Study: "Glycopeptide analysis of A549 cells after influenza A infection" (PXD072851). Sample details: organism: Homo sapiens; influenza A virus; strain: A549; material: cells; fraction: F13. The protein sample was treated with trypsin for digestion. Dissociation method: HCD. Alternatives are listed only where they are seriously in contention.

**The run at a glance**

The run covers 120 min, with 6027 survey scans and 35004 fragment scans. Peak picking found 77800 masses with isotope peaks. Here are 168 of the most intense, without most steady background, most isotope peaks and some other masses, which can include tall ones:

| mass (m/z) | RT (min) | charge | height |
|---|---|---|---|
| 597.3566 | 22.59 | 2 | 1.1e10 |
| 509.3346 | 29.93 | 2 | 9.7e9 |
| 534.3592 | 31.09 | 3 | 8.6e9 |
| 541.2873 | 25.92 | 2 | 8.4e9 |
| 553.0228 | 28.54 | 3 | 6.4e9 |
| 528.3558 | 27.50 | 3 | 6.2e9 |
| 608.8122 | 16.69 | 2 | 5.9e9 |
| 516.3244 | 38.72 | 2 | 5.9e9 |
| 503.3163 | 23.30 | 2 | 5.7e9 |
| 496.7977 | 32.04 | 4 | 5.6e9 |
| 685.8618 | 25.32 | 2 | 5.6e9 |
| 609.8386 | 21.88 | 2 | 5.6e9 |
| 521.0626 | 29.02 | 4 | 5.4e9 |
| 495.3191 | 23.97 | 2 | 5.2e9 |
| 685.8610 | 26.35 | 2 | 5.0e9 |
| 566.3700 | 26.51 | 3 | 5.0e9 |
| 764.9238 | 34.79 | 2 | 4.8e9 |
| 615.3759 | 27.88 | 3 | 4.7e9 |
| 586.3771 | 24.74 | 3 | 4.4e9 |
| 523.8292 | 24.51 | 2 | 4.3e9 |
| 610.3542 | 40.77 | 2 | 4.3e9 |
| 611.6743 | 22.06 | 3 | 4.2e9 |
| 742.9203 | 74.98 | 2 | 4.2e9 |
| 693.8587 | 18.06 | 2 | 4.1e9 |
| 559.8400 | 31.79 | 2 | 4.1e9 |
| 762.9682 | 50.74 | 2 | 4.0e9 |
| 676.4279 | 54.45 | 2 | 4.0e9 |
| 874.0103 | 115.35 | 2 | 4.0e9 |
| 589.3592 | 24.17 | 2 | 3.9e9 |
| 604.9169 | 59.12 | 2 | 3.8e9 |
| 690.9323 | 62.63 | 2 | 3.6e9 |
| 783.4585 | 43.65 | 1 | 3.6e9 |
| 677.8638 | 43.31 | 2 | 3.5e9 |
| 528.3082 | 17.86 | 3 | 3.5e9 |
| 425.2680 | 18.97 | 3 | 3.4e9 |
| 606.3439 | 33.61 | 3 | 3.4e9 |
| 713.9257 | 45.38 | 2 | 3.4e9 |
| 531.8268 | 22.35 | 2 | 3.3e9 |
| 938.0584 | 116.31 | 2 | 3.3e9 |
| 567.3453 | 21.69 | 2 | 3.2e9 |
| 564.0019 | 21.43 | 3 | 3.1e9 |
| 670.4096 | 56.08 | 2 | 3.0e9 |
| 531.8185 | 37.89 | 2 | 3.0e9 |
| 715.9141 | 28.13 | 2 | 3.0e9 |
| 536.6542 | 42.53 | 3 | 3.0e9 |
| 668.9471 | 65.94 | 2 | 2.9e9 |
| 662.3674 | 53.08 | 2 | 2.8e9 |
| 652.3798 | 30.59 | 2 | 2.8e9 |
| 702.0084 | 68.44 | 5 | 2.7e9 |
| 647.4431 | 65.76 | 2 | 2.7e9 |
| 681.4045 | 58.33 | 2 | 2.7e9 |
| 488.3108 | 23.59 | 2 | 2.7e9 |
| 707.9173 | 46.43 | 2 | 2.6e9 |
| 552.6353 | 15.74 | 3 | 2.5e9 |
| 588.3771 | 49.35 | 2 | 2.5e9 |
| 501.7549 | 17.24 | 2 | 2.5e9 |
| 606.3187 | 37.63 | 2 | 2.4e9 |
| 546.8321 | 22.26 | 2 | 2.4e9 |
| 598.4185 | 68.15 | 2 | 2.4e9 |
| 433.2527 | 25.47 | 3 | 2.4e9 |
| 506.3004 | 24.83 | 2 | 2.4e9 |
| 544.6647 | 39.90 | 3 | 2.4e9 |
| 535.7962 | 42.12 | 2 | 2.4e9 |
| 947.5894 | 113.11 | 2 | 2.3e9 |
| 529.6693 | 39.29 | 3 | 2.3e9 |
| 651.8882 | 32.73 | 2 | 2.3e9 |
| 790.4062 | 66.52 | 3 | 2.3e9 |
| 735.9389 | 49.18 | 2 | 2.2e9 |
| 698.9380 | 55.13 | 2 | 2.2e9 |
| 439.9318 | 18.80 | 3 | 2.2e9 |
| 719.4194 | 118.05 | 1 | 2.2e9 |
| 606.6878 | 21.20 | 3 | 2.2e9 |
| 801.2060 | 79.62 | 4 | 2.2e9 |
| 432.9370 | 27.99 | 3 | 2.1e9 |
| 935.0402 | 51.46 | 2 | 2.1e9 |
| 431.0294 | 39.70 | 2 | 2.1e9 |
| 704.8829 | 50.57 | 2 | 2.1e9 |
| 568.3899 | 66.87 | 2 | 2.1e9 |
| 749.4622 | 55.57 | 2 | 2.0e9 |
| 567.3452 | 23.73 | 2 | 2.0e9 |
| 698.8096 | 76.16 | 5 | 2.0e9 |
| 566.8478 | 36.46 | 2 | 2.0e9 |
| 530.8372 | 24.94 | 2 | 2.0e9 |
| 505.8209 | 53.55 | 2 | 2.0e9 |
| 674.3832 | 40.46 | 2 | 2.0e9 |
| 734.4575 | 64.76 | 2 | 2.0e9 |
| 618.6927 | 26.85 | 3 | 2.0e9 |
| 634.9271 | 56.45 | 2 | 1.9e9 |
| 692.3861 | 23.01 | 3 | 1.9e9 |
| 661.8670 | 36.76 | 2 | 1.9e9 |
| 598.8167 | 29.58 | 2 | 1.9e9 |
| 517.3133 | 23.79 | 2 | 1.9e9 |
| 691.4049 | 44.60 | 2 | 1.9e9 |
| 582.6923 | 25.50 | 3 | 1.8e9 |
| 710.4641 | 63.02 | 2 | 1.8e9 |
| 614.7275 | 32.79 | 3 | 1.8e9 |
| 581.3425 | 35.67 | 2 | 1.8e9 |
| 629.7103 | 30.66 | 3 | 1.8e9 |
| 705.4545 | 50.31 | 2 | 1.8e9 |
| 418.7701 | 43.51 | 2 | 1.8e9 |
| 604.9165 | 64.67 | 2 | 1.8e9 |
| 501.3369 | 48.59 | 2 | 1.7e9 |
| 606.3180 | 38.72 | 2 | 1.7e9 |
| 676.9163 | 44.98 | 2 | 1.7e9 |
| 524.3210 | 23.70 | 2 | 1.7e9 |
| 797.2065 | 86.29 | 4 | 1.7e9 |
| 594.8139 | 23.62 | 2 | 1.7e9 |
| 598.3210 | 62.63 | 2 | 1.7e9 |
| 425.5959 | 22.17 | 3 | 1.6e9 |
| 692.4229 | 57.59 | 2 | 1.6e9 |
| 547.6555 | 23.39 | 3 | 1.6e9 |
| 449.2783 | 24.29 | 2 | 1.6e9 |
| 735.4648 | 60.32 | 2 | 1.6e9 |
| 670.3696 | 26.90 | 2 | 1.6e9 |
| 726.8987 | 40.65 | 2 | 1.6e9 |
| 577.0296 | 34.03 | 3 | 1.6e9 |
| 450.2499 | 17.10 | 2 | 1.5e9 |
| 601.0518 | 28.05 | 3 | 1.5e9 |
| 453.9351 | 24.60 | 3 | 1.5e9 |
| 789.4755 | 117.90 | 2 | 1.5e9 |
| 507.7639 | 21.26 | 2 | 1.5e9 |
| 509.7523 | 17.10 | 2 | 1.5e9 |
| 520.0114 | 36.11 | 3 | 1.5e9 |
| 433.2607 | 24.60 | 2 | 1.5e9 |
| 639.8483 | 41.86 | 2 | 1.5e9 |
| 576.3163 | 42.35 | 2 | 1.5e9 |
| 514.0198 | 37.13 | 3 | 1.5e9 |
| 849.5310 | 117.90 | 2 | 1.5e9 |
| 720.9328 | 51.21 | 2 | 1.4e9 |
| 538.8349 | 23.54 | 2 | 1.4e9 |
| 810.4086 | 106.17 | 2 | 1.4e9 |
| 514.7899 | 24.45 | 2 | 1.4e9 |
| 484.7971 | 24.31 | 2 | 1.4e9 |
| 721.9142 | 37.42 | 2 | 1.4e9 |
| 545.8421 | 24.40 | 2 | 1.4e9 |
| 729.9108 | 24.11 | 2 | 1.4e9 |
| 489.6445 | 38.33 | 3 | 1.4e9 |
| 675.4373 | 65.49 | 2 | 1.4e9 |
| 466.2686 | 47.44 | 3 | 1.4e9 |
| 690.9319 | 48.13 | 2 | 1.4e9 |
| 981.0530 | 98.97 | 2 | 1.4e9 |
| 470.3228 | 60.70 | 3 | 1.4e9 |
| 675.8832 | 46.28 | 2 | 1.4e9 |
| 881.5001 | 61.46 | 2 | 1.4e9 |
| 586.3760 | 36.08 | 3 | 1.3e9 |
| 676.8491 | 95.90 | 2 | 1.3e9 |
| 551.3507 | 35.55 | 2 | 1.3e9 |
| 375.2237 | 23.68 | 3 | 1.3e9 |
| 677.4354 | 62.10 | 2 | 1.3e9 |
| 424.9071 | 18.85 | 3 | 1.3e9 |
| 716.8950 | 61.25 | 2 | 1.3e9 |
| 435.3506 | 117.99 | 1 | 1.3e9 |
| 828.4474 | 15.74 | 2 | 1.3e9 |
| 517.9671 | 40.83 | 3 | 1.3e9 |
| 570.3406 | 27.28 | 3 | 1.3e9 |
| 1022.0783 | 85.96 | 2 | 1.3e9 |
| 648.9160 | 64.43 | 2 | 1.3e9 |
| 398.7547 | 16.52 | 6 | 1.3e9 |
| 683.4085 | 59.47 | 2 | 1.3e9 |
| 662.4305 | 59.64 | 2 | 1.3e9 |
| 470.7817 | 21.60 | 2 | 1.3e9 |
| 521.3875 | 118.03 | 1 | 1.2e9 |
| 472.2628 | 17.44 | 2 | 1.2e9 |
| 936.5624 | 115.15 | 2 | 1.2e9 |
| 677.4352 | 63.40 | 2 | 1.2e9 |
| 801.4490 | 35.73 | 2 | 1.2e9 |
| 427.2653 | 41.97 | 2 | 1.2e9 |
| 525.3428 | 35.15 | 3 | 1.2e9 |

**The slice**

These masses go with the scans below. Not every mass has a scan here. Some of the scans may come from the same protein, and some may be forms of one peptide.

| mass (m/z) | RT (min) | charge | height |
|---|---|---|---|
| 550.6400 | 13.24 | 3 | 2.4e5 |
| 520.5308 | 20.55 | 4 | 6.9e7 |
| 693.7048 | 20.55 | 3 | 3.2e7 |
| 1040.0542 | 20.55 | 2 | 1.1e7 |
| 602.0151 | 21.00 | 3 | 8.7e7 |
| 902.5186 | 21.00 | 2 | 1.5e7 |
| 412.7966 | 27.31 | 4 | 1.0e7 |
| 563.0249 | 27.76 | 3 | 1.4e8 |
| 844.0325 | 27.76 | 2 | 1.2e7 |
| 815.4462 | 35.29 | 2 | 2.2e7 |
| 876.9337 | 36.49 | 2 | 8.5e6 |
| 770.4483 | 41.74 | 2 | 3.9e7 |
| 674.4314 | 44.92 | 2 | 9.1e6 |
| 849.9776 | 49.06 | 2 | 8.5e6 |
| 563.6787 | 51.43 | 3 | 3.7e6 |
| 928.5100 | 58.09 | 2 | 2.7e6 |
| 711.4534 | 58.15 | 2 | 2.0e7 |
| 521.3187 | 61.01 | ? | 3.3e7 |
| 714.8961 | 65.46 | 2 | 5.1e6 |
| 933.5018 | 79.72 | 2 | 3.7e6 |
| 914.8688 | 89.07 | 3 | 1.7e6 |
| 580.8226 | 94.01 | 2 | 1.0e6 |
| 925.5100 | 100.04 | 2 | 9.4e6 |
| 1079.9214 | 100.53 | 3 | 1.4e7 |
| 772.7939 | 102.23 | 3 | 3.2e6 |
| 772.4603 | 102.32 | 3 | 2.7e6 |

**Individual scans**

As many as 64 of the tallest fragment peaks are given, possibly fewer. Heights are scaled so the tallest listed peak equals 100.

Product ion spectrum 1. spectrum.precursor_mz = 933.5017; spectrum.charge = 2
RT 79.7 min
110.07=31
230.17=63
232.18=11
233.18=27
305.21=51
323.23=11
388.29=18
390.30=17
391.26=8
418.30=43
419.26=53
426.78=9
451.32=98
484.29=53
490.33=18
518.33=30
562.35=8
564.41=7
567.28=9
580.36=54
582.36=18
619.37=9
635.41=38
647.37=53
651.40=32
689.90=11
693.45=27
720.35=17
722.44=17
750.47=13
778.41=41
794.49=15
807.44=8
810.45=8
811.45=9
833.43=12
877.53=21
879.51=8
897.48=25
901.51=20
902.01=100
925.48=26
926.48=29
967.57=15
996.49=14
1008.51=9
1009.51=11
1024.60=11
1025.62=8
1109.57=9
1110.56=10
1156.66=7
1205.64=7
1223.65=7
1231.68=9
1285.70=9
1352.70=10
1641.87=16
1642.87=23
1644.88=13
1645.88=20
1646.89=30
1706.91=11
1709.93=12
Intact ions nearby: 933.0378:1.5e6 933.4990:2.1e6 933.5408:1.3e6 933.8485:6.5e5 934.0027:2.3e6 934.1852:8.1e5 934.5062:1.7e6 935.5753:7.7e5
Peak annotations:
* 451.32 = y1+ +K(tmtpro)
* 580.36 = y2+ +E
* 693.45 = y3+ +I
* 794.49 = y4+ +T
* 419.26 = b1+ +(tmtpro)-N
* 518.33 = b2+ +V
* 647.37 = b3+ +E
* 778.41 = b4+ +M
* 925.48 = b5+ +F
* 562.35 = y2-H2O+
* 877.53 = y5-CH4SO+
* 1024.60 = y6-CH4SO+
* 1008.51 = b6-CH4SO+
* 1109.57 = b7-CH4SO+
* 391.26 = a1+
* 490.33 = a2+
* 619.37 = a3+
* 897.48 = a5+
* 901.51 = p-CH4SO++
* 305.21 = tag ion
* 926.48 = b5+ M+1
* 1009.51 = b6-CH4SO+ M+1
* 1110.56 = b7-CH4SO+ M+1
Top candidate: (tmtpro)-NVEMFM(ox)TIEK(tmtpro)
Match confidence: confident, 99%

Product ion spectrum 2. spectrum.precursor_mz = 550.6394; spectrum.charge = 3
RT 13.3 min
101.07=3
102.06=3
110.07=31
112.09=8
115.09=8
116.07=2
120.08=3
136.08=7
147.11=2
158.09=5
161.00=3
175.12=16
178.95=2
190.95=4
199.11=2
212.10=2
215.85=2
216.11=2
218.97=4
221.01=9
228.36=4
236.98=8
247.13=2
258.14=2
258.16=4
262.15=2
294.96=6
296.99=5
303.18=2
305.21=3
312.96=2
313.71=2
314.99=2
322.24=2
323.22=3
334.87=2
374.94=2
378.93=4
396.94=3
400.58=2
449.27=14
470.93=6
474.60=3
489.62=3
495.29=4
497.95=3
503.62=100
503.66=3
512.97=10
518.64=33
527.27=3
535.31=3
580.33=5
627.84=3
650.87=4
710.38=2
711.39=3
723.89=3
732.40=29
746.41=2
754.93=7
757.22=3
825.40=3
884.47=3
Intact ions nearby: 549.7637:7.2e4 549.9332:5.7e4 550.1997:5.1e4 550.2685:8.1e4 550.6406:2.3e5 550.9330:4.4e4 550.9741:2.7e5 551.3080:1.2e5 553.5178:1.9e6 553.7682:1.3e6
Peak annotations: nothing assigned
Top candidate: no confident match

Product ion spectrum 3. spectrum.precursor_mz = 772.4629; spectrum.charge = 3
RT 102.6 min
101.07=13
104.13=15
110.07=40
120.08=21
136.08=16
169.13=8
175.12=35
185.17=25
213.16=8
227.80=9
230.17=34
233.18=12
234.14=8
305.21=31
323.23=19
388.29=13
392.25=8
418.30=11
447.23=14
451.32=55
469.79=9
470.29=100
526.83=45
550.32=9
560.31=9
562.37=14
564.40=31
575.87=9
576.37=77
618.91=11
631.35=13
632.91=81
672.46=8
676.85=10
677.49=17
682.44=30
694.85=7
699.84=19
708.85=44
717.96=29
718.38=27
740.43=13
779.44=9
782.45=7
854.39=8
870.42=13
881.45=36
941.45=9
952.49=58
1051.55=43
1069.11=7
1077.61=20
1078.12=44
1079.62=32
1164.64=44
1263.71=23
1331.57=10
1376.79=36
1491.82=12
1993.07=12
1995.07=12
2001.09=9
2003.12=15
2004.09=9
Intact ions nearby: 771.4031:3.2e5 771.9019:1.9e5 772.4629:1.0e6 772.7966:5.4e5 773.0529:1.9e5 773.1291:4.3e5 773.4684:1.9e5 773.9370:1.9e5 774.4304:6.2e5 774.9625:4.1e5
Peak annotations:
* 175.12 = y1+ +R
* 447.23 = y4+ +GSQ
* 560.31 = y5+ +L
* 631.35 = y6+ +A
* 718.38 = y7+ +S
* 881.45 = y8+ +Y
* 952.49 = y9+ +A
* 1051.55 = y10+ +V
* 1164.64 = y11+ +L
* 1263.71 = y12+ +V
* 1376.79 = y13+ +I
* 1491.82 = y14+ +D
* 392.25 = b1+ +(tmtpro)-S
* 470.29 = b3++ +K(tmtpro)D
* 526.83 = b4++ +I
* 576.37 = b5++ +V
* 632.91 = b6++ +L
* 682.44 = b7++ +V
* 717.96 = b8++ +A
* 185.17 = internal IV-CO
* 213.16 = internal IV
* 101.07 = immonium Q
* 136.08 = immonium Y
* 305.21 = tag ion
Top candidate: (tmtpro)-SK(tmtpro)DIVLVAYSALGSQR
Match confidence: probable, 90%

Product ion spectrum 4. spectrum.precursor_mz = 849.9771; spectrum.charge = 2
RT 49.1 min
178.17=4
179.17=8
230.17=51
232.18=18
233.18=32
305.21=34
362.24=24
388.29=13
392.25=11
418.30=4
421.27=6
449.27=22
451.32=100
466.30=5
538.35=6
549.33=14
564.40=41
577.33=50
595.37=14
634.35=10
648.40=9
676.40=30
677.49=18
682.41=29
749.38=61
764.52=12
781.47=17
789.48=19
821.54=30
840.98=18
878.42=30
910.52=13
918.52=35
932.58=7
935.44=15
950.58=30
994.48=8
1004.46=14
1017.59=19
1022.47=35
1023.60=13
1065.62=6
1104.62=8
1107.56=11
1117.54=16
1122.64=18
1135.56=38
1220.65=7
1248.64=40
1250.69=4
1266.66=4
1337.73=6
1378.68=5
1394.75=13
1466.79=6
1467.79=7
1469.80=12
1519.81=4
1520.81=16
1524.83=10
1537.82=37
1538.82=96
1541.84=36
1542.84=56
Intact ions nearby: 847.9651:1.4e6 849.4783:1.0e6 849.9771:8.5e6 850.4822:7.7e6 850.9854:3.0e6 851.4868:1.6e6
Peak annotations:
* 451.32 = y1+ +K(tmtpro)
* 564.40 = y2+ +L
* 677.49 = y3+ +L
* 764.52 = y4+ +S
* 821.54 = y5+ +G
* 950.58 = y6+ +E
* 1065.62 = y7+ +D
* 1122.64 = y8+ +G
* 1250.69 = y9+ +Q
* 1337.73 = y10+ +S
* 362.24 = b1+ +(tmtpro)-G
* 449.27 = b2+ +S
* 577.33 = b3+ +Q
* 634.35 = b4+ +G
* 749.38 = b5+ +D
* 878.42 = b6+ +E
* 935.44 = b7+ +G
* 1022.47 = b8+ +S
* 1135.56 = b9+ +L
* 1248.64 = b10+ +L
* 932.58 = y6-H2O+
* 1104.62 = y8-H2O+
* 1004.46 = b8-H2O+
* 1117.54 = b9-H2O+
* 421.27 = a2+
* 549.33 = a3+
* 994.48 = a8+
* 1107.56 = a9+
* 1220.65 = a10+
* 840.98 = p-H2O++
* 305.21 = tag ion
Top candidate: (tmtpro)-GSQGDEGSLLK(tmtpro)
Match confidence: confident, 99%
Apparently also in the isolation window: (tmtpro)-SGQVLEVSGSK(tmtpro), 2+, precursor 850.00. Ions: y2+ 538.35, y3+ 595.37, b4+ 676.40, y4+ 682.41, y5+ 781.47, b5+ 789.48, y6+ 910.52, b6+ 918.52, b7+ 1017.59, y7+ 1023.60

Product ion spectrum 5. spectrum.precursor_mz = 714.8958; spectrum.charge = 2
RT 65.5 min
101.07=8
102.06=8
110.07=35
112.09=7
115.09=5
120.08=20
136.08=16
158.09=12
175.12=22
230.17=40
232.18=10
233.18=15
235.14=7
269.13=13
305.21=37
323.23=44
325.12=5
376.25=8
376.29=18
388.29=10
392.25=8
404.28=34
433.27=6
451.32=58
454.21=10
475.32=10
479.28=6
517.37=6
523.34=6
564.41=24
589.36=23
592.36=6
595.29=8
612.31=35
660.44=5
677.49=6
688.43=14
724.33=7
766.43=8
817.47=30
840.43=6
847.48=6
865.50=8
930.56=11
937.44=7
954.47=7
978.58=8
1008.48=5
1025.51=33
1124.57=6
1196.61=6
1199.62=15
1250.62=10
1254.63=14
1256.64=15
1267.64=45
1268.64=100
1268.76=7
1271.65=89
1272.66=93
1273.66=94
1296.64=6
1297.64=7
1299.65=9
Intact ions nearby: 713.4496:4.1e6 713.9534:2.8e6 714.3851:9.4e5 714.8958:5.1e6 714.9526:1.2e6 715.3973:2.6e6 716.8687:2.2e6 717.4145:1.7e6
Peak annotations:
* 175.12 = y1+ +R
* 404.28 = b1+ +(tmtpro)-V
* 475.32 = b2+ +A
* 589.36 = b3+ +N
* 688.43 = b4+ +V
* 817.47 = b5+ +E
* 930.56 = b6+ +L
* 158.09 = y1-NH3+
* 376.29 = a1+
* 660.44 = a4+
* 102.06 = immonium E
* 112.09 = immonium R-NH3
* 136.08 = immonium Y
* 305.21 = tag ion
Top candidate: (tmtpro)-VANVELC(cam)YR picked at isotope +1
Match confidence: probable, 90%

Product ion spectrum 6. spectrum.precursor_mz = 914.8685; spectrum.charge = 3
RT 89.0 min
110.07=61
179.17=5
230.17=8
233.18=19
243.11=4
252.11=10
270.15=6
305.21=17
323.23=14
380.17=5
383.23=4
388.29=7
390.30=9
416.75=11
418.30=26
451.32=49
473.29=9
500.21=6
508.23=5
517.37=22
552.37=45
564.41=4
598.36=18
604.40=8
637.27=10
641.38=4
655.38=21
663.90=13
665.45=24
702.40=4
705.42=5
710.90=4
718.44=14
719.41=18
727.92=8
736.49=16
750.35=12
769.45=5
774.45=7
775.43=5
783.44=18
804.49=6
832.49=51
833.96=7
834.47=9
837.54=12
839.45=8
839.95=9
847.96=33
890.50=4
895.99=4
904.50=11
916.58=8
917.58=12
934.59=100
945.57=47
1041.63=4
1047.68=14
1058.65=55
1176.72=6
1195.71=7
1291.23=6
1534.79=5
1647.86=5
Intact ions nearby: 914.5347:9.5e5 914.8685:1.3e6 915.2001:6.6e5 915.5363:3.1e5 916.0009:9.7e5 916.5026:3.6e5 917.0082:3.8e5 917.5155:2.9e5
Peak annotations:
* 451.32 = y1+ +K(tmtpro)
* 552.37 = y2+ +T
* 665.45 = y3+ +L
* 736.49 = y4+ +A
* 837.54 = y5+ +T
* 934.59 = y6+ +P
* 1047.68 = y7+ +L
* 1176.72 = y8+ +E
* 418.30 = b1+ +(tmtpro)-L
* 517.37 = b2+ +V
* 604.40 = b3+ +S
* 718.44 = b4+ +N
* 832.49 = b5+ +N
* 945.57 = b6+ +I
* 1058.65 = b7+ +L
* 1195.71 = b8+ +H
* 598.36 = b8++
* 655.38 = b9++ +N
* 719.41 = b10++ +Q
* 783.44 = b11++ +Q
* 847.96 = b12++ +E
* 904.50 = b13++ +L
* 916.58 = y6-H2O+
* 833.96 = y12-NH3++
* 890.50 = y13-NH3++
* 1041.63 = b7-NH3+
* 710.90 = b10-NH3++
* 839.45 = b12-NH3++
* 895.99 = b13-NH3++
* 390.30 = a1+
* 804.49 = a5+
* 917.58 = a6+
* 243.11 = internal NQ
* 252.11 = internal HN
* 270.15 = internal PTA
* 380.17 = internal HNQ
* 383.23 = internal LPTA
* 500.21 = internal NQQE
* 508.23 = internal HNQQ
* 110.07 = immonium H
* 305.21 = tag ion
* 834.47 = y12-NH3++ M+1
* 839.95 = b12-NH3++ M+1
Top candidate: (tmtpro)-LVSNNILHNQQELPTALTK(tmtpro) picked at isotope +1
Match confidence: confident, 99%

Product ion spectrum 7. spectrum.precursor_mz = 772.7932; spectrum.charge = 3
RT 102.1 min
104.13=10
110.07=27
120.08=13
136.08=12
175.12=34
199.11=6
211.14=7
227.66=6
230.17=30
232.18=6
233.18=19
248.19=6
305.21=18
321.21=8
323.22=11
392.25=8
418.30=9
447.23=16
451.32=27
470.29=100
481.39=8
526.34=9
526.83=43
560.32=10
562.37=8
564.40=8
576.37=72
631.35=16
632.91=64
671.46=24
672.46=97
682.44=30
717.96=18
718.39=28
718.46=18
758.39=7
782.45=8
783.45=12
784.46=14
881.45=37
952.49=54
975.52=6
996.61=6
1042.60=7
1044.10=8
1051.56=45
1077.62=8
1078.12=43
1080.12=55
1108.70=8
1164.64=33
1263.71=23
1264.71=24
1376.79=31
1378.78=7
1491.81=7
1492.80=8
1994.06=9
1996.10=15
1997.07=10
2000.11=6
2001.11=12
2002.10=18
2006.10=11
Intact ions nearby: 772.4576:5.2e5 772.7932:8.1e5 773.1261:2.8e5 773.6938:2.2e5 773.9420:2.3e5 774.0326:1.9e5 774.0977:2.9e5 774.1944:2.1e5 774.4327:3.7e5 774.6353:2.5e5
Peak annotations:
* 175.12 = y1+ +R
* 447.23 = y4+ +GSQ
* 560.32 = y5+ +L
* 631.35 = y6+ +A
* 718.39 = y7+ +S
* 881.45 = y8+ +Y
* 952.49 = y9+ +A
* 1051.56 = y10+ +V
* 1164.64 = y11+ +L
* 1263.71 = y12+ +V
* 1376.79 = y13+ +I
* 1491.81 = y14+ +D
* 392.25 = b1+ +(tmtpro)-S
* 470.29 = b3++ +K(tmtpro)D
* 526.83 = b4++ +I
* 576.37 = b5++ +V
* 632.91 = b6++ +L
* 682.44 = b7++ +V
* 717.96 = b8++ +A
* 136.08 = immonium Y
* 305.21 = tag ion
* 718.46 = b8++ M+1
* 1264.71 = y12+ M+1
* 1492.80 = y14+ M+1
Top candidate: (tmtpro)-SK(tmtpro)DIVLVAYSALGSQR picked at isotope +1
Match confidence: confident, 99%

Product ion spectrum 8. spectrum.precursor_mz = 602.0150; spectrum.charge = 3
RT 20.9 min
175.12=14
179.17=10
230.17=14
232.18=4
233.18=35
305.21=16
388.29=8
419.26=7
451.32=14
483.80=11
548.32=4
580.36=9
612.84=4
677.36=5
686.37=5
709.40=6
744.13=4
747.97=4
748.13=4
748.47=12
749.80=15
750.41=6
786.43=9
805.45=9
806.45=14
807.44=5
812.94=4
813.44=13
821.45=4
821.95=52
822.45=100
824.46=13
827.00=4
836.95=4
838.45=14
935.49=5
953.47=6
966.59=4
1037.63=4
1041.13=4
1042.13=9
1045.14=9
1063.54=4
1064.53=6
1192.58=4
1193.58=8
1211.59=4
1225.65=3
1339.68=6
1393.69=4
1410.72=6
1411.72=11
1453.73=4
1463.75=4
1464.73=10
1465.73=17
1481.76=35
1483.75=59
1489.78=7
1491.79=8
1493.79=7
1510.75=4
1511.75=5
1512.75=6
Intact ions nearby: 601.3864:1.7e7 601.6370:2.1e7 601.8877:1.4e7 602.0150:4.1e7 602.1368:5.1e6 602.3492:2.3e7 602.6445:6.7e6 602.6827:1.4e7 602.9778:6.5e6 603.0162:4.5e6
Peak annotations:
* 451.32 = y1+ +K(tmtpro)
* 580.36 = y2+ +E
* 709.40 = y3+ +E
* 838.45 = y4+ +E
* 953.47 = y5+ +D
* 419.26 = b1+ +(tmtpro)-N
* 966.59 = b3+ +K(tmtpro)D
* 483.80 = b3++
* 548.32 = b4++ +E
* 612.84 = b5++ +E
* 677.36 = b6++ +E
* 305.21 = tag ion
Top candidate: (tmtpro)-NK(tmtpro)DEEEK(tmtpro)
Match confidence: probable, 90%

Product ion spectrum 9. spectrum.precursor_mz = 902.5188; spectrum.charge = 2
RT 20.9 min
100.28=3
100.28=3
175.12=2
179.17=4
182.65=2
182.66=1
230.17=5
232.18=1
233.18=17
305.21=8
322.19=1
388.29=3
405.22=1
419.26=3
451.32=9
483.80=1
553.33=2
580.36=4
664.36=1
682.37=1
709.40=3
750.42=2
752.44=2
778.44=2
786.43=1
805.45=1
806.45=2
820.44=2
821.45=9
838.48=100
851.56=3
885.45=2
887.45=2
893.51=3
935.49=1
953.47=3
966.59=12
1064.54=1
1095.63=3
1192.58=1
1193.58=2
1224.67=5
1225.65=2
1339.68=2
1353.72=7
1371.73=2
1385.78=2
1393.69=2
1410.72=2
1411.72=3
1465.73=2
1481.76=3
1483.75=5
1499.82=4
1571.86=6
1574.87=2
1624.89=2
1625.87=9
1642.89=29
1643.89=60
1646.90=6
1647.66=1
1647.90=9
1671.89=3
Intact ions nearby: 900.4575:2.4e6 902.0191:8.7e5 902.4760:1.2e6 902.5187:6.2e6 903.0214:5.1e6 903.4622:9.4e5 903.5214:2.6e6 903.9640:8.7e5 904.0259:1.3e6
Same neutral mass as scan 8, in a different charge state and at about the same time. Recurring here: scan 8's b1+, b3+, y1+, y2+, y3+ and y5+.
Peak annotations:
* 451.32 = y1+ +K(tmtpro)
* 580.36 = y2+ +E
* 709.40 = y3+ +E
* 953.47 = y5+ +DE
* 1385.78 = y6+ +K(tmtpro)
* 419.26 = b1+ +(tmtpro)-N
* 851.56 = b2+ +K(tmtpro)
* 966.59 = b3+ +D
* 1095.63 = b4+ +E
* 1224.67 = b5+ +E
* 1353.72 = b6+ +E
* 820.44 = y4-H2O+
* 893.51 = p-H2O++
* 305.21 = tag ion
Top candidate: (tmtpro)-NK(tmtpro)DEEEK(tmtpro)
Match confidence: probable, 90%

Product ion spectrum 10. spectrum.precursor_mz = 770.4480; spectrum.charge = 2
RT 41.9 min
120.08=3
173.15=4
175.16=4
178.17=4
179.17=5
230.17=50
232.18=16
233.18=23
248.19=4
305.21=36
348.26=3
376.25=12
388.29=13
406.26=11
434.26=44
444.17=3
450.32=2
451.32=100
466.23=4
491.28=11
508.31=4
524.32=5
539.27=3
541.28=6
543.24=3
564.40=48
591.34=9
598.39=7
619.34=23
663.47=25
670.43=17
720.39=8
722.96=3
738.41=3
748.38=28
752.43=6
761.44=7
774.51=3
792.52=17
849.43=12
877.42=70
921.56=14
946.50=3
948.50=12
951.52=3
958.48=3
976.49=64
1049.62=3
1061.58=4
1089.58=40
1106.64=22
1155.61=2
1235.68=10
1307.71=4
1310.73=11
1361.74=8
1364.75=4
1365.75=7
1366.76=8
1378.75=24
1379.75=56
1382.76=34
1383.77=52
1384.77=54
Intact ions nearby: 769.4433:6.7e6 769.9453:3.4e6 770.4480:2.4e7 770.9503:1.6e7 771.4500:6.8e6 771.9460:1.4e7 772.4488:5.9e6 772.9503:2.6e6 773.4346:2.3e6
Peak annotations:
* 451.32 = y1+ +K(tmtpro)
* 564.40 = y2+ +L
* 663.47 = y3+ +V
* 792.52 = y4+ +E
* 921.56 = y5+ +E
* 1049.62 = y6+ +Q
* 1106.64 = y7+ +G
* 434.26 = b1+ +(tmtpro)-E
* 491.28 = b2+ +G
* 619.34 = b3+ +Q
* 748.38 = b4+ +E
* 877.42 = b5+ +E
* 976.49 = b6+ +V
* 1089.58 = b7+ +L
* 774.51 = y4-H2O+
* 958.48 = b6-H2O+
* 406.26 = a1+
* 591.34 = a3+
* 720.39 = a4+
* 849.43 = a5+
* 948.50 = a6+
* 1061.58 = a7+
* 761.44 = p-H2O++
* 444.17 = internal GQEE
* 305.21 = tag ion
Top candidate: (tmtpro)-EGQEEVLK(tmtpro)
Match confidence: confident, 99%

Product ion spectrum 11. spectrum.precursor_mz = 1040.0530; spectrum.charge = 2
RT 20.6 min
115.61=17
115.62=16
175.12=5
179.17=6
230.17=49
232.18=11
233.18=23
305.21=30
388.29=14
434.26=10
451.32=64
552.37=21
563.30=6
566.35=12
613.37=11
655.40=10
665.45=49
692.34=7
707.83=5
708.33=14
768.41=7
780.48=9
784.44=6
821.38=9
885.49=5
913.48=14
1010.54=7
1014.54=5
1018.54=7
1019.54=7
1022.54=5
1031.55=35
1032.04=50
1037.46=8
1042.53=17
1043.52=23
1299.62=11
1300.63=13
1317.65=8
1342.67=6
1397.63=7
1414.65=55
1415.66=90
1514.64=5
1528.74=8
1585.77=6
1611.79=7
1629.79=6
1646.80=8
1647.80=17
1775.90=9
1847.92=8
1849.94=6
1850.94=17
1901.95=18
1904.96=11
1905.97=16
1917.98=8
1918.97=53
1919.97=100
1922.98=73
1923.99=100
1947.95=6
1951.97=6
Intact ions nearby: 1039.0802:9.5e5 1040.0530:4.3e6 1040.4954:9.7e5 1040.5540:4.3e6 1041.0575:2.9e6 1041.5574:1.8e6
Peak annotations:
* 451.32 = y1+ +K(tmtpro)
* 552.37 = y2+ +T
* 665.45 = y3+ +L
* 780.48 = y4+ +D
* 655.40 = b3+ +(tmtpro)-GHR
* 784.44 = b4+ +E
* 913.48 = b5+ +E
* 1042.53 = b6+ +E
* 1299.62 = b8+ +QE
* 1414.65 = b9+ +D
* 707.83 = b9++
* 1397.63 = b9-NH3+
* 885.49 = a5+
* 1014.54 = a6+
* 305.21 = tag ion
* 1300.63 = b8+ M+1
* 1415.66 = b9+ M+1
Top candidate: (tmtpro)-GHREEEQEDLTK(tmtpro)
Match confidence: confident, 99%

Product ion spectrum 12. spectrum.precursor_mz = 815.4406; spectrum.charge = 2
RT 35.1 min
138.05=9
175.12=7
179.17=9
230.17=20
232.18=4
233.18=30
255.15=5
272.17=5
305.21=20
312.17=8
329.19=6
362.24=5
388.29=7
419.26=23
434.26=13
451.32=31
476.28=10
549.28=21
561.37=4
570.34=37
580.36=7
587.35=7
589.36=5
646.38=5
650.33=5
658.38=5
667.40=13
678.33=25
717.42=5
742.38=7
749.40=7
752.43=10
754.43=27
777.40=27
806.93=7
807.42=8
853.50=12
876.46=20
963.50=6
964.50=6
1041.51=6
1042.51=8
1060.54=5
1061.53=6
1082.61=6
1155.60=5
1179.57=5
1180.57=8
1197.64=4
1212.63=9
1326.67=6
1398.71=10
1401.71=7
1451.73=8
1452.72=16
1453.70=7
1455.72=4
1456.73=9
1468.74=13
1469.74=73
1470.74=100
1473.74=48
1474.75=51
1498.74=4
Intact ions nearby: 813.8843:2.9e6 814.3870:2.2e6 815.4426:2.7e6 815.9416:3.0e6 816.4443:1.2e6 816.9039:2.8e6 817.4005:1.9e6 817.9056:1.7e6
Peak annotations:
* 451.32 = y1+ +K(tmtpro)
* 580.36 = y2+ +E
* 667.40 = y3+ +S
* 754.43 = y4+ +S
* 853.50 = y5+ +V
* 434.26 = b1+ +(tmtpro)-E
* 549.28 = b2+ +D
* 678.33 = b3+ +E
* 777.40 = b4+ +V
* 876.46 = b5+ +V
* 963.50 = b6+ +S
* 1179.57 = b8+ +SE
* 650.33 = a3+
* 749.40 = a4+
* 806.93 = p-NH3++
* 305.21 = tag ion
* 964.50 = b6+ M+1
Top candidate: (tmtpro)-EDEVVSSEK(tmtpro)
Match confidence: probable, 90%

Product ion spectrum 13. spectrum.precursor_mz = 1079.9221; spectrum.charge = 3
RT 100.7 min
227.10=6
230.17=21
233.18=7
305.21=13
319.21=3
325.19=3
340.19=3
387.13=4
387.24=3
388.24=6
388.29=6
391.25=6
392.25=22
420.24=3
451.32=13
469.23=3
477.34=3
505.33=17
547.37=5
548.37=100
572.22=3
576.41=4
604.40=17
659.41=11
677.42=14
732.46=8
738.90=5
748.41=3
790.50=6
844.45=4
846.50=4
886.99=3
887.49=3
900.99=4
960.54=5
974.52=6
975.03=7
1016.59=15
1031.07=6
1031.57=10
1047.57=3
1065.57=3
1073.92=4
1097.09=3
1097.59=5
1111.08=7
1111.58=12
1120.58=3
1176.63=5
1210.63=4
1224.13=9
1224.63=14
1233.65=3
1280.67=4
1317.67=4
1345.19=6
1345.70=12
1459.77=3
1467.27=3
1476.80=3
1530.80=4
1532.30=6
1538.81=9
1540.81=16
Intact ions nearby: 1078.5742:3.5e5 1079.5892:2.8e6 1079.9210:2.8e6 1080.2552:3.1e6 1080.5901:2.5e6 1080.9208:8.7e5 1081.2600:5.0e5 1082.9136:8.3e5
Peak annotations:
* 451.32 = y1+ +K(tmtpro)
* 548.37 = y2+ +P
* 677.42 = y3+ +E
* 790.50 = y4+ +I
* 1016.59 = y6+ +PE
* 1176.63 = y7+ +C(cam)
* 392.25 = b1+ +(tmtpro)-S
* 505.33 = b2+ +L
* 604.40 = b3+ +V
* 732.46 = b4+ +Q
* 846.50 = b5+ +N
* 960.54 = b6+ +N
* 1120.58 = b7+ +C(cam)
* 1233.65 = b8+ +L
* 1476.80 = b10+ +SR
* 738.90 = b10++
* 844.45 = b12++ +PN
* 900.99 = b13++ +I
* 974.52 = b14++ +F
* 1031.07 = b15++ +L
* 1111.08 = b16++ +C(cam)
* 1224.13 = b18++ +PE
* 1280.67 = b19++ +I
* 1345.19 = b20++ +E
* 659.41 = y3-H2O+
* 387.24 = y4-NH3++
* 1459.77 = b10-NH3+
* 477.34 = a2+
* 576.41 = a3+
* 1073.92 = p-NH3+++
* 227.10 = internal PE
* 325.19 = internal PNI
* 340.19 = internal PEI
* 387.13 = internal C(cam)PE
* 469.23 = internal PEIE
* 305.21 = tag ion
* 975.03 = b14++ M+1
* 1031.57 = b15++ M+1
* 1111.58 = b16++ M+1
* 1224.63 = b18++ M+1
* 1345.70 = b20++ M+1
Top candidate: (tmtpro)-SLVQNNC(cam)LSRPNIFLC(cam)PEIEPK(tmtpro) picked at isotope +1
Match confidence: confident, 99%

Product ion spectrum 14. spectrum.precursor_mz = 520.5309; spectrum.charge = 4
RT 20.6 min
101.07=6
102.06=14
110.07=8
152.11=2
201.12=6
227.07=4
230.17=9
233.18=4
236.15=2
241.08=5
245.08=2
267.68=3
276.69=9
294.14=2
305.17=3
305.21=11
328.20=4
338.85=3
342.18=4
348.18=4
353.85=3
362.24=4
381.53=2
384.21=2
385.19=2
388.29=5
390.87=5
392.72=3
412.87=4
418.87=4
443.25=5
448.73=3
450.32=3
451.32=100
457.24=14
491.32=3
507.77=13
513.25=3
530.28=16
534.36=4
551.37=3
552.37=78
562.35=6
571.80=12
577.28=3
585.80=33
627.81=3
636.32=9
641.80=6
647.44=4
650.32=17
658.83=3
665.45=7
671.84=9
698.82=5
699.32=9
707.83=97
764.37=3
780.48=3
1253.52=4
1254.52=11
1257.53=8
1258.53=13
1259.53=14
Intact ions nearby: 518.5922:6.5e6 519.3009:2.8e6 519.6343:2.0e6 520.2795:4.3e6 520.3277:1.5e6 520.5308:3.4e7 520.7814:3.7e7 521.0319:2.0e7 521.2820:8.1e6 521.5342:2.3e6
Same neutral mass as scan 11, in a different charge state and at about the same time. The peaks in common include that scan's b9++, y1+, y2+, y3+ and y4+.
Peak annotations:
* 451.32 = y1+ +K(tmtpro)
* 552.37 = y2+ +T
* 276.69 = y2++
* 665.45 = y3+ +L
* 780.48 = y4+ +D
* 362.24 = b1+ +(tmtpro)-G
* 328.20 = b3++ +HR
* 392.72 = b4++ +E
* 457.24 = b5++ +E
* 305.17 = b5+++
* 348.18 = b6+++ +E
* 585.80 = b7++ +Q
* 390.87 = b7+++
* 650.32 = b8++ +E
* 707.83 = b9++ +D
* 764.37 = b10++ +L
* 534.36 = y2-H2O+
* 267.68 = y2-H2O++
* 647.44 = y3-H2O+
* 384.21 = b4-NH3++
* 448.73 = b5-NH3++
* 513.25 = b6-NH3++
* 577.28 = b7-NH3++
* 641.80 = b8-NH3++
* 698.82 = b9-H2O++
* 699.32 = b9-NH3++
* 227.07 = internal ED-H2O
* 245.08 = internal ED
* 101.07 = immonium Q
* 102.06 = immonium E
* 110.07 = immonium H
* 305.21 = tag ion
Top candidate: (tmtpro)-GHREEEQEDLTK(tmtpro)
Match confidence: confident, 99%

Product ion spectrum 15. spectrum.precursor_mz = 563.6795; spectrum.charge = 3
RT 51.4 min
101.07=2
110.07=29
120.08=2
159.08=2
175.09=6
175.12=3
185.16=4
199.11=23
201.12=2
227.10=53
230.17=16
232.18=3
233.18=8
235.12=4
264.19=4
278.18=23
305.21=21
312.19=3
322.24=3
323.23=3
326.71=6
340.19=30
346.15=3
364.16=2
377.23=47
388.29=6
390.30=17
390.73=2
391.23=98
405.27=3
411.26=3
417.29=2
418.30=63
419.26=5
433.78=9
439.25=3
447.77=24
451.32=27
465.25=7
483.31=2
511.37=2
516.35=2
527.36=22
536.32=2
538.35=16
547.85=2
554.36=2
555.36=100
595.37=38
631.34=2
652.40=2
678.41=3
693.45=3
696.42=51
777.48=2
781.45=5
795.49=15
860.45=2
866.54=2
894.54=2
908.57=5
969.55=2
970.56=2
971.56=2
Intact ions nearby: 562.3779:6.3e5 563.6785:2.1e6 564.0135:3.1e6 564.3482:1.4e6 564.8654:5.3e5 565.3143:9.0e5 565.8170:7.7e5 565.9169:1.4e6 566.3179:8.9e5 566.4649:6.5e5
Peak annotations:
* 451.32 = y1+ +K(tmtpro)
* 538.35 = y2+ +S
* 595.37 = y3+ +G
* 696.42 = y4+ +T
* 795.49 = y5+ +V
* 908.57 = y6+ +L
* 418.30 = b1+ +(tmtpro)-I
* 555.36 = b2+ +H
* 278.18 = b2++
* 326.71 = b3++ +P
* 781.45 = b4+ +E
* 391.23 = b4++
* 894.54 = b5+ +L
* 447.77 = b5++
* 678.41 = y4-H2O+
* 777.48 = y5-H2O+
* 390.30 = a1+
* 527.36 = a2+
* 866.54 = a5+
* 159.08 = internal TG
* 199.11 = internal PE-CO
* 201.12 = internal VT
* 227.10 = internal PE
* 235.12 = internal HP
* 340.19 = internal PEL
* 346.15 = internal HPE-H2O
* 364.16 = internal HPE
* 439.25 = internal PELV
* 110.07 = immonium H
* 305.21 = tag ion
Top candidate: (tmtpro)-IHPELVTGSK(tmtpro)
Match confidence: confident, 99%

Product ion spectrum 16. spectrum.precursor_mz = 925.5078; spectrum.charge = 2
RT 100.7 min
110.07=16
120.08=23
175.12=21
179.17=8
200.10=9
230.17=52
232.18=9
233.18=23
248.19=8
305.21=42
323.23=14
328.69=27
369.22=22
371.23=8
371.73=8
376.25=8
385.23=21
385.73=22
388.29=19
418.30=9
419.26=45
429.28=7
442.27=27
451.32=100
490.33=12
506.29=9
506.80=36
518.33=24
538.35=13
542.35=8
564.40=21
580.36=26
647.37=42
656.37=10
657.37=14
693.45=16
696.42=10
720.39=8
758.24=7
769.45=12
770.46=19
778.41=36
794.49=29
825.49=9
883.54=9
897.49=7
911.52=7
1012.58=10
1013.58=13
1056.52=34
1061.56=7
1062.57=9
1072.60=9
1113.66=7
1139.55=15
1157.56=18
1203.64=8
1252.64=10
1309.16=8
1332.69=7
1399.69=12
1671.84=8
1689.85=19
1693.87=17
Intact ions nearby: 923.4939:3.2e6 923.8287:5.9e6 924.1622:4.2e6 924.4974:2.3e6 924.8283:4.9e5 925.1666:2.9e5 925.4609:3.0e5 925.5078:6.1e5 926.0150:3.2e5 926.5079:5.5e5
Relative to scan 1, this peptide measures about 15.99 Da lighter. Recurring here: scan 1's b1+, b2+, b3+, b4+, y1+, y2+, y3+ and y4+.
Peak annotations:
* 451.32 = y1+ +K(tmtpro)
* 580.36 = y2+ +E
* 693.45 = y3+ +I
* 794.49 = y4+ +T
* 1072.60 = y6+ +FM
* 1203.64 = y7+ +M
* 1332.69 = y8+ +E
* 419.26 = b1+ +(tmtpro)-N
* 518.33 = b2+ +V
* 647.37 = b3+ +E
* 778.41 = b4+ +M
* 1056.52 = b6+ +FM
* 1157.56 = b7+ +T
* 1399.69 = b9+ +IE
* 1139.55 = b7-H2O+
* 1252.64 = b8-H2O+
* 490.33 = a2+
* 120.08 = immonium F
* 305.21 = tag ion
Top candidate: (tmtpro)-NVEMFMTIEK(tmtpro)
Match confidence: confident, 99%

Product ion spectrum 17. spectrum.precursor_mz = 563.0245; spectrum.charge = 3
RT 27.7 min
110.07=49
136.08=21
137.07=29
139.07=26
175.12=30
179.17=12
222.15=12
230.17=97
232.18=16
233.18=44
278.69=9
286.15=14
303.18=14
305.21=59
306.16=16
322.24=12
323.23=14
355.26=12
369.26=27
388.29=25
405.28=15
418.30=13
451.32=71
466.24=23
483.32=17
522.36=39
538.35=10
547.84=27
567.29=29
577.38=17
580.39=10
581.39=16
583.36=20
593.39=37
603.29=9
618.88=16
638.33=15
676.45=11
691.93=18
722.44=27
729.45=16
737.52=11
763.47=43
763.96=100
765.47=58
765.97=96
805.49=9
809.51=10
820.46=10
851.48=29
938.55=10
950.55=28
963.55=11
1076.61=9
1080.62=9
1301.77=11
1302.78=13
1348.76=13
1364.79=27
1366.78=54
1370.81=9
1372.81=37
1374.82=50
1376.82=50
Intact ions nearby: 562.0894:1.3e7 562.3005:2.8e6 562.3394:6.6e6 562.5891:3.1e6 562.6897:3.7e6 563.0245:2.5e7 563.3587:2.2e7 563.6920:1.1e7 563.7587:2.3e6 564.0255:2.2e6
Peak annotations:
* 451.32 = y1+ +K(tmtpro)
* 522.36 = y2+ +A
* 593.39 = y3+ +A
* 722.44 = y4+ +E
* 851.48 = y5+ +E
* 950.55 = y6+ +V
* 737.52 = b1+ +(tmtpro)-K(tmtpro)
* 369.26 = b1++
* 483.32 = b3++ +VE
* 547.84 = b4++ +E
* 583.36 = b5++ +A
* 618.88 = b6++ +A
* 305.21 = tag ion
Top candidate: (tmtpro)-K(tmtpro)VEEAAK(tmtpro)
Match confidence: confident, 99%

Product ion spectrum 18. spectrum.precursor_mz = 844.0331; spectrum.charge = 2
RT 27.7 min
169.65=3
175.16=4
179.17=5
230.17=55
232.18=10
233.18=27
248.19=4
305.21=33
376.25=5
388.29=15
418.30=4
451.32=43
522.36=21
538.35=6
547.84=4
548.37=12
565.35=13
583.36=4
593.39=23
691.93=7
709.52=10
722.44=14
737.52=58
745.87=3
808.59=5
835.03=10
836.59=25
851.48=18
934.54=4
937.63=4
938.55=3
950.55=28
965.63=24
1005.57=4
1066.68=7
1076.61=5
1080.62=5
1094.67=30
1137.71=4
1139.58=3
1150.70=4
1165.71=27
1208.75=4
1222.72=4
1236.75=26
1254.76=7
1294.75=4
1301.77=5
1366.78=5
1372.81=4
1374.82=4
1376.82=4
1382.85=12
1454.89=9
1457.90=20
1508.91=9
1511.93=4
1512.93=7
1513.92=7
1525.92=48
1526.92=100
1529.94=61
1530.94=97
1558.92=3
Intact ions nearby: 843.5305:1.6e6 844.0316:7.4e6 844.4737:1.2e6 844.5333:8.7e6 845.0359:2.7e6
Same neutral mass as scan 17, in a different charge state and at about the same time. The peaks in common include that scan's b4++, b5++, y1+, y2+, y3+, y4+, y5+ and y6+.
Peak annotations:
* 451.32 = y1+ +K(tmtpro)
* 522.36 = y2+ +A
* 593.39 = y3+ +A
* 722.44 = y4+ +E
* 851.48 = y5+ +E
* 950.55 = y6+ +V
* 737.52 = b1+ +(tmtpro)-K(tmtpro)
* 836.59 = b2+ +V
* 965.63 = b3+ +E
* 1094.67 = b4+ +E
* 547.84 = b4++
* 1165.71 = b5+ +A
* 583.36 = b5++
* 1236.75 = b6+ +A
* 709.52 = a1+
* 808.59 = a2+
* 937.63 = a3+
* 1066.68 = a4+
* 1137.71 = a5+
* 1208.75 = a6+
* 835.03 = p-H2O++
* 305.21 = tag ion
Top candidate: (tmtpro)-K(tmtpro)VEEAAK(tmtpro)
Match confidence: confident, 99%

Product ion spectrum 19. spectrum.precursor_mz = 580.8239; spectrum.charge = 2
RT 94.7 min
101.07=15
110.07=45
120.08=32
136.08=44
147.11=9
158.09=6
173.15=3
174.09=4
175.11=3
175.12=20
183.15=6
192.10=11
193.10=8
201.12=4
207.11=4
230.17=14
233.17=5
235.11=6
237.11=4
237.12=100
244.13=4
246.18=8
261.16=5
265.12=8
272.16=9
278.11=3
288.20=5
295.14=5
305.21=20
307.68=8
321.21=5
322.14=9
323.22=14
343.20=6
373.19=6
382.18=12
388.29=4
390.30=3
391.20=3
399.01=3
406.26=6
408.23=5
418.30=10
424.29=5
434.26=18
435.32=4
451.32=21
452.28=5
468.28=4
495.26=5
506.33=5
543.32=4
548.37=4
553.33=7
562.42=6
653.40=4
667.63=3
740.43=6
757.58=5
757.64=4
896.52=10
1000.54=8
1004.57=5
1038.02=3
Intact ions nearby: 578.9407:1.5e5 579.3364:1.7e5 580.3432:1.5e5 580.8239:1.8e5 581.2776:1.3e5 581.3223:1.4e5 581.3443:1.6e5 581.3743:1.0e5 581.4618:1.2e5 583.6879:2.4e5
Peak annotations: nothing assigned
Top candidate: not identified

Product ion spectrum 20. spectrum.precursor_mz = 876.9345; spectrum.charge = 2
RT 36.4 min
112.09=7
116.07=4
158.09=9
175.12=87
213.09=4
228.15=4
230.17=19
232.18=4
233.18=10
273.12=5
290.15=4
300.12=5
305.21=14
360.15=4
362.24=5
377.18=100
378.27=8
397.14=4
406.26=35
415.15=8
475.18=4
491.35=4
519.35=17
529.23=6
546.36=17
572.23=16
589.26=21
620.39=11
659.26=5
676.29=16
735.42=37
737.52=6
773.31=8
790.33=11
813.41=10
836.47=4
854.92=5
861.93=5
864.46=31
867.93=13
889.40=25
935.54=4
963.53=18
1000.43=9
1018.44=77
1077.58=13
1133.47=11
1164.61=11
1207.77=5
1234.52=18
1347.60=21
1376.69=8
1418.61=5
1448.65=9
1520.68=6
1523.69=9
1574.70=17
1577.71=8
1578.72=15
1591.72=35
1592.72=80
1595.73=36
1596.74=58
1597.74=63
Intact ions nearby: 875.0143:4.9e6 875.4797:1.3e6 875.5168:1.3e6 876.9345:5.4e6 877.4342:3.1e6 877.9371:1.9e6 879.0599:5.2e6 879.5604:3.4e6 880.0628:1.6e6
Peak annotations:
* 175.12 = y1+ +R
* 290.15 = y2+ +D
* 377.18 = y3+ +S
* 589.26 = y5+ +PD
* 676.29 = y6+ +S
* 790.33 = y7+ +N
* 889.40 = y8+ +V
* 1018.44 = y9+ +E
* 1133.47 = y10+ +D
* 1234.52 = y11+ +T
* 1347.60 = y12+ +L
* 406.26 = b1+ +(tmtpro)-T
* 519.35 = b2+ +L
* 620.39 = b3+ +T
* 735.42 = b4+ +D
* 864.46 = b5+ +E
* 963.53 = b6+ +V
* 1077.58 = b7+ +N
* 1164.61 = b8+ +S
* 1376.69 = b10+ +PD
* 158.09 = y1-NH3+
* 273.12 = y2-NH3+
* 360.15 = y3-NH3+
* 475.18 = y4-NH3+
* 572.23 = y5-NH3+
* 659.26 = y6-NH3+
* 773.31 = y7-NH3+
* 1000.43 = y9-H2O+
* 378.27 = a1+
* 491.35 = a2+
* 836.47 = a5+
* 935.54 = a6+
* 867.93 = p-H2O++
* 213.09 = internal PD
* 300.12 = internal SPD
* 415.15 = internal PDSD
* 112.09 = immonium R-NH3
* 305.21 = tag ion
Top candidate: (tmtpro)-TLTDEVNSPDSDR
Match confidence: confident, 99%

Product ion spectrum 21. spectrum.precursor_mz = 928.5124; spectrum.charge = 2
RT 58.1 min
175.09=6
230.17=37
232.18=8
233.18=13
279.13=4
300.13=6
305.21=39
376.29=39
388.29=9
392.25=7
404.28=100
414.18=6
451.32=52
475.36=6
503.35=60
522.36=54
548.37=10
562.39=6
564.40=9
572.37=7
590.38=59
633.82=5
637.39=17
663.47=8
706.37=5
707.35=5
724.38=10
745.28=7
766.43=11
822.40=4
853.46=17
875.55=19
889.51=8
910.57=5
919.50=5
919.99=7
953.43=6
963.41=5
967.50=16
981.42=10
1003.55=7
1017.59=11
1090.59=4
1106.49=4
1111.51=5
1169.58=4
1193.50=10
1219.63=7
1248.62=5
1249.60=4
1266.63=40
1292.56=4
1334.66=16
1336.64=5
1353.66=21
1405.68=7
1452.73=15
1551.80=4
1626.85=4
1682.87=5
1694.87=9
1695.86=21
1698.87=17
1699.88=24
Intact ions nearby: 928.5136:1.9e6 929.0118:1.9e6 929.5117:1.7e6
Peak annotations:
* 451.32 = y1+ +K(tmtpro)
* 522.36 = y2+ +A
* 637.39 = y3+ +D
* 766.43 = y4+ +E
* 853.46 = y5+ +S
* 967.50 = y6+ +N
* 1169.58 = y7+ +W(ox)
* 1266.63 = y8+ +P
* 633.82 = y8++
* 1353.66 = y9+ +S
* 1452.73 = y10+ +V
* 404.28 = b1+ +(tmtpro)-V
* 503.35 = b2+ +V
* 590.38 = b3+ +S
* 889.51 = b5+ +PW(ox)
* 1003.55 = b6+ +N
* 1090.59 = b7+ +S
* 1219.63 = b8+ +E
* 1334.66 = b9+ +D
* 1248.62 = y8-H2O+
* 1249.60 = y8-NH3+
* 1336.64 = y9-NH3+
* 572.37 = b3-H2O+
* 376.29 = a1+
* 475.36 = a2+
* 562.39 = a3+
* 919.50 = p-H2O++
* 919.99 = p-NH3++
* 300.13 = internal PW(ox)
* 414.18 = internal PW(ox)N
* 745.28 = internal PW(ox)NSED
* 305.21 = tag ion
Top candidate: (tmtpro)-VVSPW(ox)NSEDAK(tmtpro)
Match confidence: possible, 40%

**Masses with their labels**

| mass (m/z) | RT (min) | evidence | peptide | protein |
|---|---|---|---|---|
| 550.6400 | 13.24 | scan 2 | unlabelled | - |
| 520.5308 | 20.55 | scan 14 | (tmtpro)-GHREEEQEDLTK(tmtpro) | SMARCC2 |
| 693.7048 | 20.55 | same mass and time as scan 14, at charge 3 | (tmtpro)-GHREEEQEDLTK(tmtpro) | SMARCC2 |
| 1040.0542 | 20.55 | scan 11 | (tmtpro)-GHREEEQEDLTK(tmtpro) | SMARCC2 |
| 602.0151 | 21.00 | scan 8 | (tmtpro)-NK(tmtpro)DEEEK(tmtpro) | RTN4 |
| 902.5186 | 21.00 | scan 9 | (tmtpro)-NK(tmtpro)DEEEK(tmtpro) | RTN4 |
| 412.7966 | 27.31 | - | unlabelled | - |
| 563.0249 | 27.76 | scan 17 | (tmtpro)-K(tmtpro)VEEAAK(tmtpro) | SMARCC2 |
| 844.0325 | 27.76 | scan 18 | (tmtpro)-K(tmtpro)VEEAAK(tmtpro) | SMARCC2 |
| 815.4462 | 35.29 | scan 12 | (tmtpro)-EDEVVSSEK(tmtpro) | RTN4 |
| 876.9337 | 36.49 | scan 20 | (tmtpro)-TLTDEVNSPDSDR | SMARCC2 |
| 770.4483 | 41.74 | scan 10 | (tmtpro)-EGQEEVLK(tmtpro) | SMARCC2 |
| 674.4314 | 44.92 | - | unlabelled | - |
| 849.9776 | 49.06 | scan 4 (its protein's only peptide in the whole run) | (tmtpro)-GSQGDEGSLLK(tmtpro) | WDR62 (rests on one peptide) |
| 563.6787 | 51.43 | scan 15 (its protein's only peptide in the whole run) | (tmtpro)-IHPELVTGSK(tmtpro) | TSC1 (rests on one peptide) |
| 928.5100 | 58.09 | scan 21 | (tmtpro)-VVSPW(ox)NSEDAK(tmtpro) (only a guess) | PDHB, if the peptide is right |
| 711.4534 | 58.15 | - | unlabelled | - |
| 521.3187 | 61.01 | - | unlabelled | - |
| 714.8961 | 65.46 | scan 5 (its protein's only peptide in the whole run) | (tmtpro)-VANVELC(cam)YR picked at isotope +1 | CLTCL1 (rests on one peptide) |
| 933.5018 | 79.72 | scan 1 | (tmtpro)-NVEMFM(ox)TIEK(tmtpro) | SMARCC2 |
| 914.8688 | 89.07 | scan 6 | (tmtpro)-LVSNNILHNQQELPTALTK(tmtpro) picked at isotope +1 | RTN4 |
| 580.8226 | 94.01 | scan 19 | unlabelled | - |
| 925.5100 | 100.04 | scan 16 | (tmtpro)-NVEMFMTIEK(tmtpro) | SMARCC2 |
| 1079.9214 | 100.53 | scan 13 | (tmtpro)-SLVQNNC(cam)LSRPNIFLC(cam)PEIEPK(tmtpro) picked at isotope +1 | SMARCC2 |
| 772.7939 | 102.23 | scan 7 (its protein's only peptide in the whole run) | (tmtpro)-SK(tmtpro)DIVLVAYSALGSQR picked at isotope +1 | AKR1C3 (or a close relative) (rests on one peptide) |
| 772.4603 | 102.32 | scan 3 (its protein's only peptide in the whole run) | (tmtpro)-SK(tmtpro)DIVLVAYSALGSQR | AKR1C3 (or a close relative) (rests on one peptide) |

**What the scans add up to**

- Scans 1, 10, 11, 13, 14, 16, 17, 18 and 20: 6 peptides of SWI/SNF complex subunit SMARCC2 (SMARCC2, Q8TAQ2). These scans cover residues 120-151, 276-288, 330-341, 718-724 and 829-836 of its 1214 residues.
- Scans 6, 8, 9 and 12: 3 peptides of Reticulon-4 (RTN4, Q9NQC3). These scans cover residues 327-352 and 356-364 of its 1192 residues.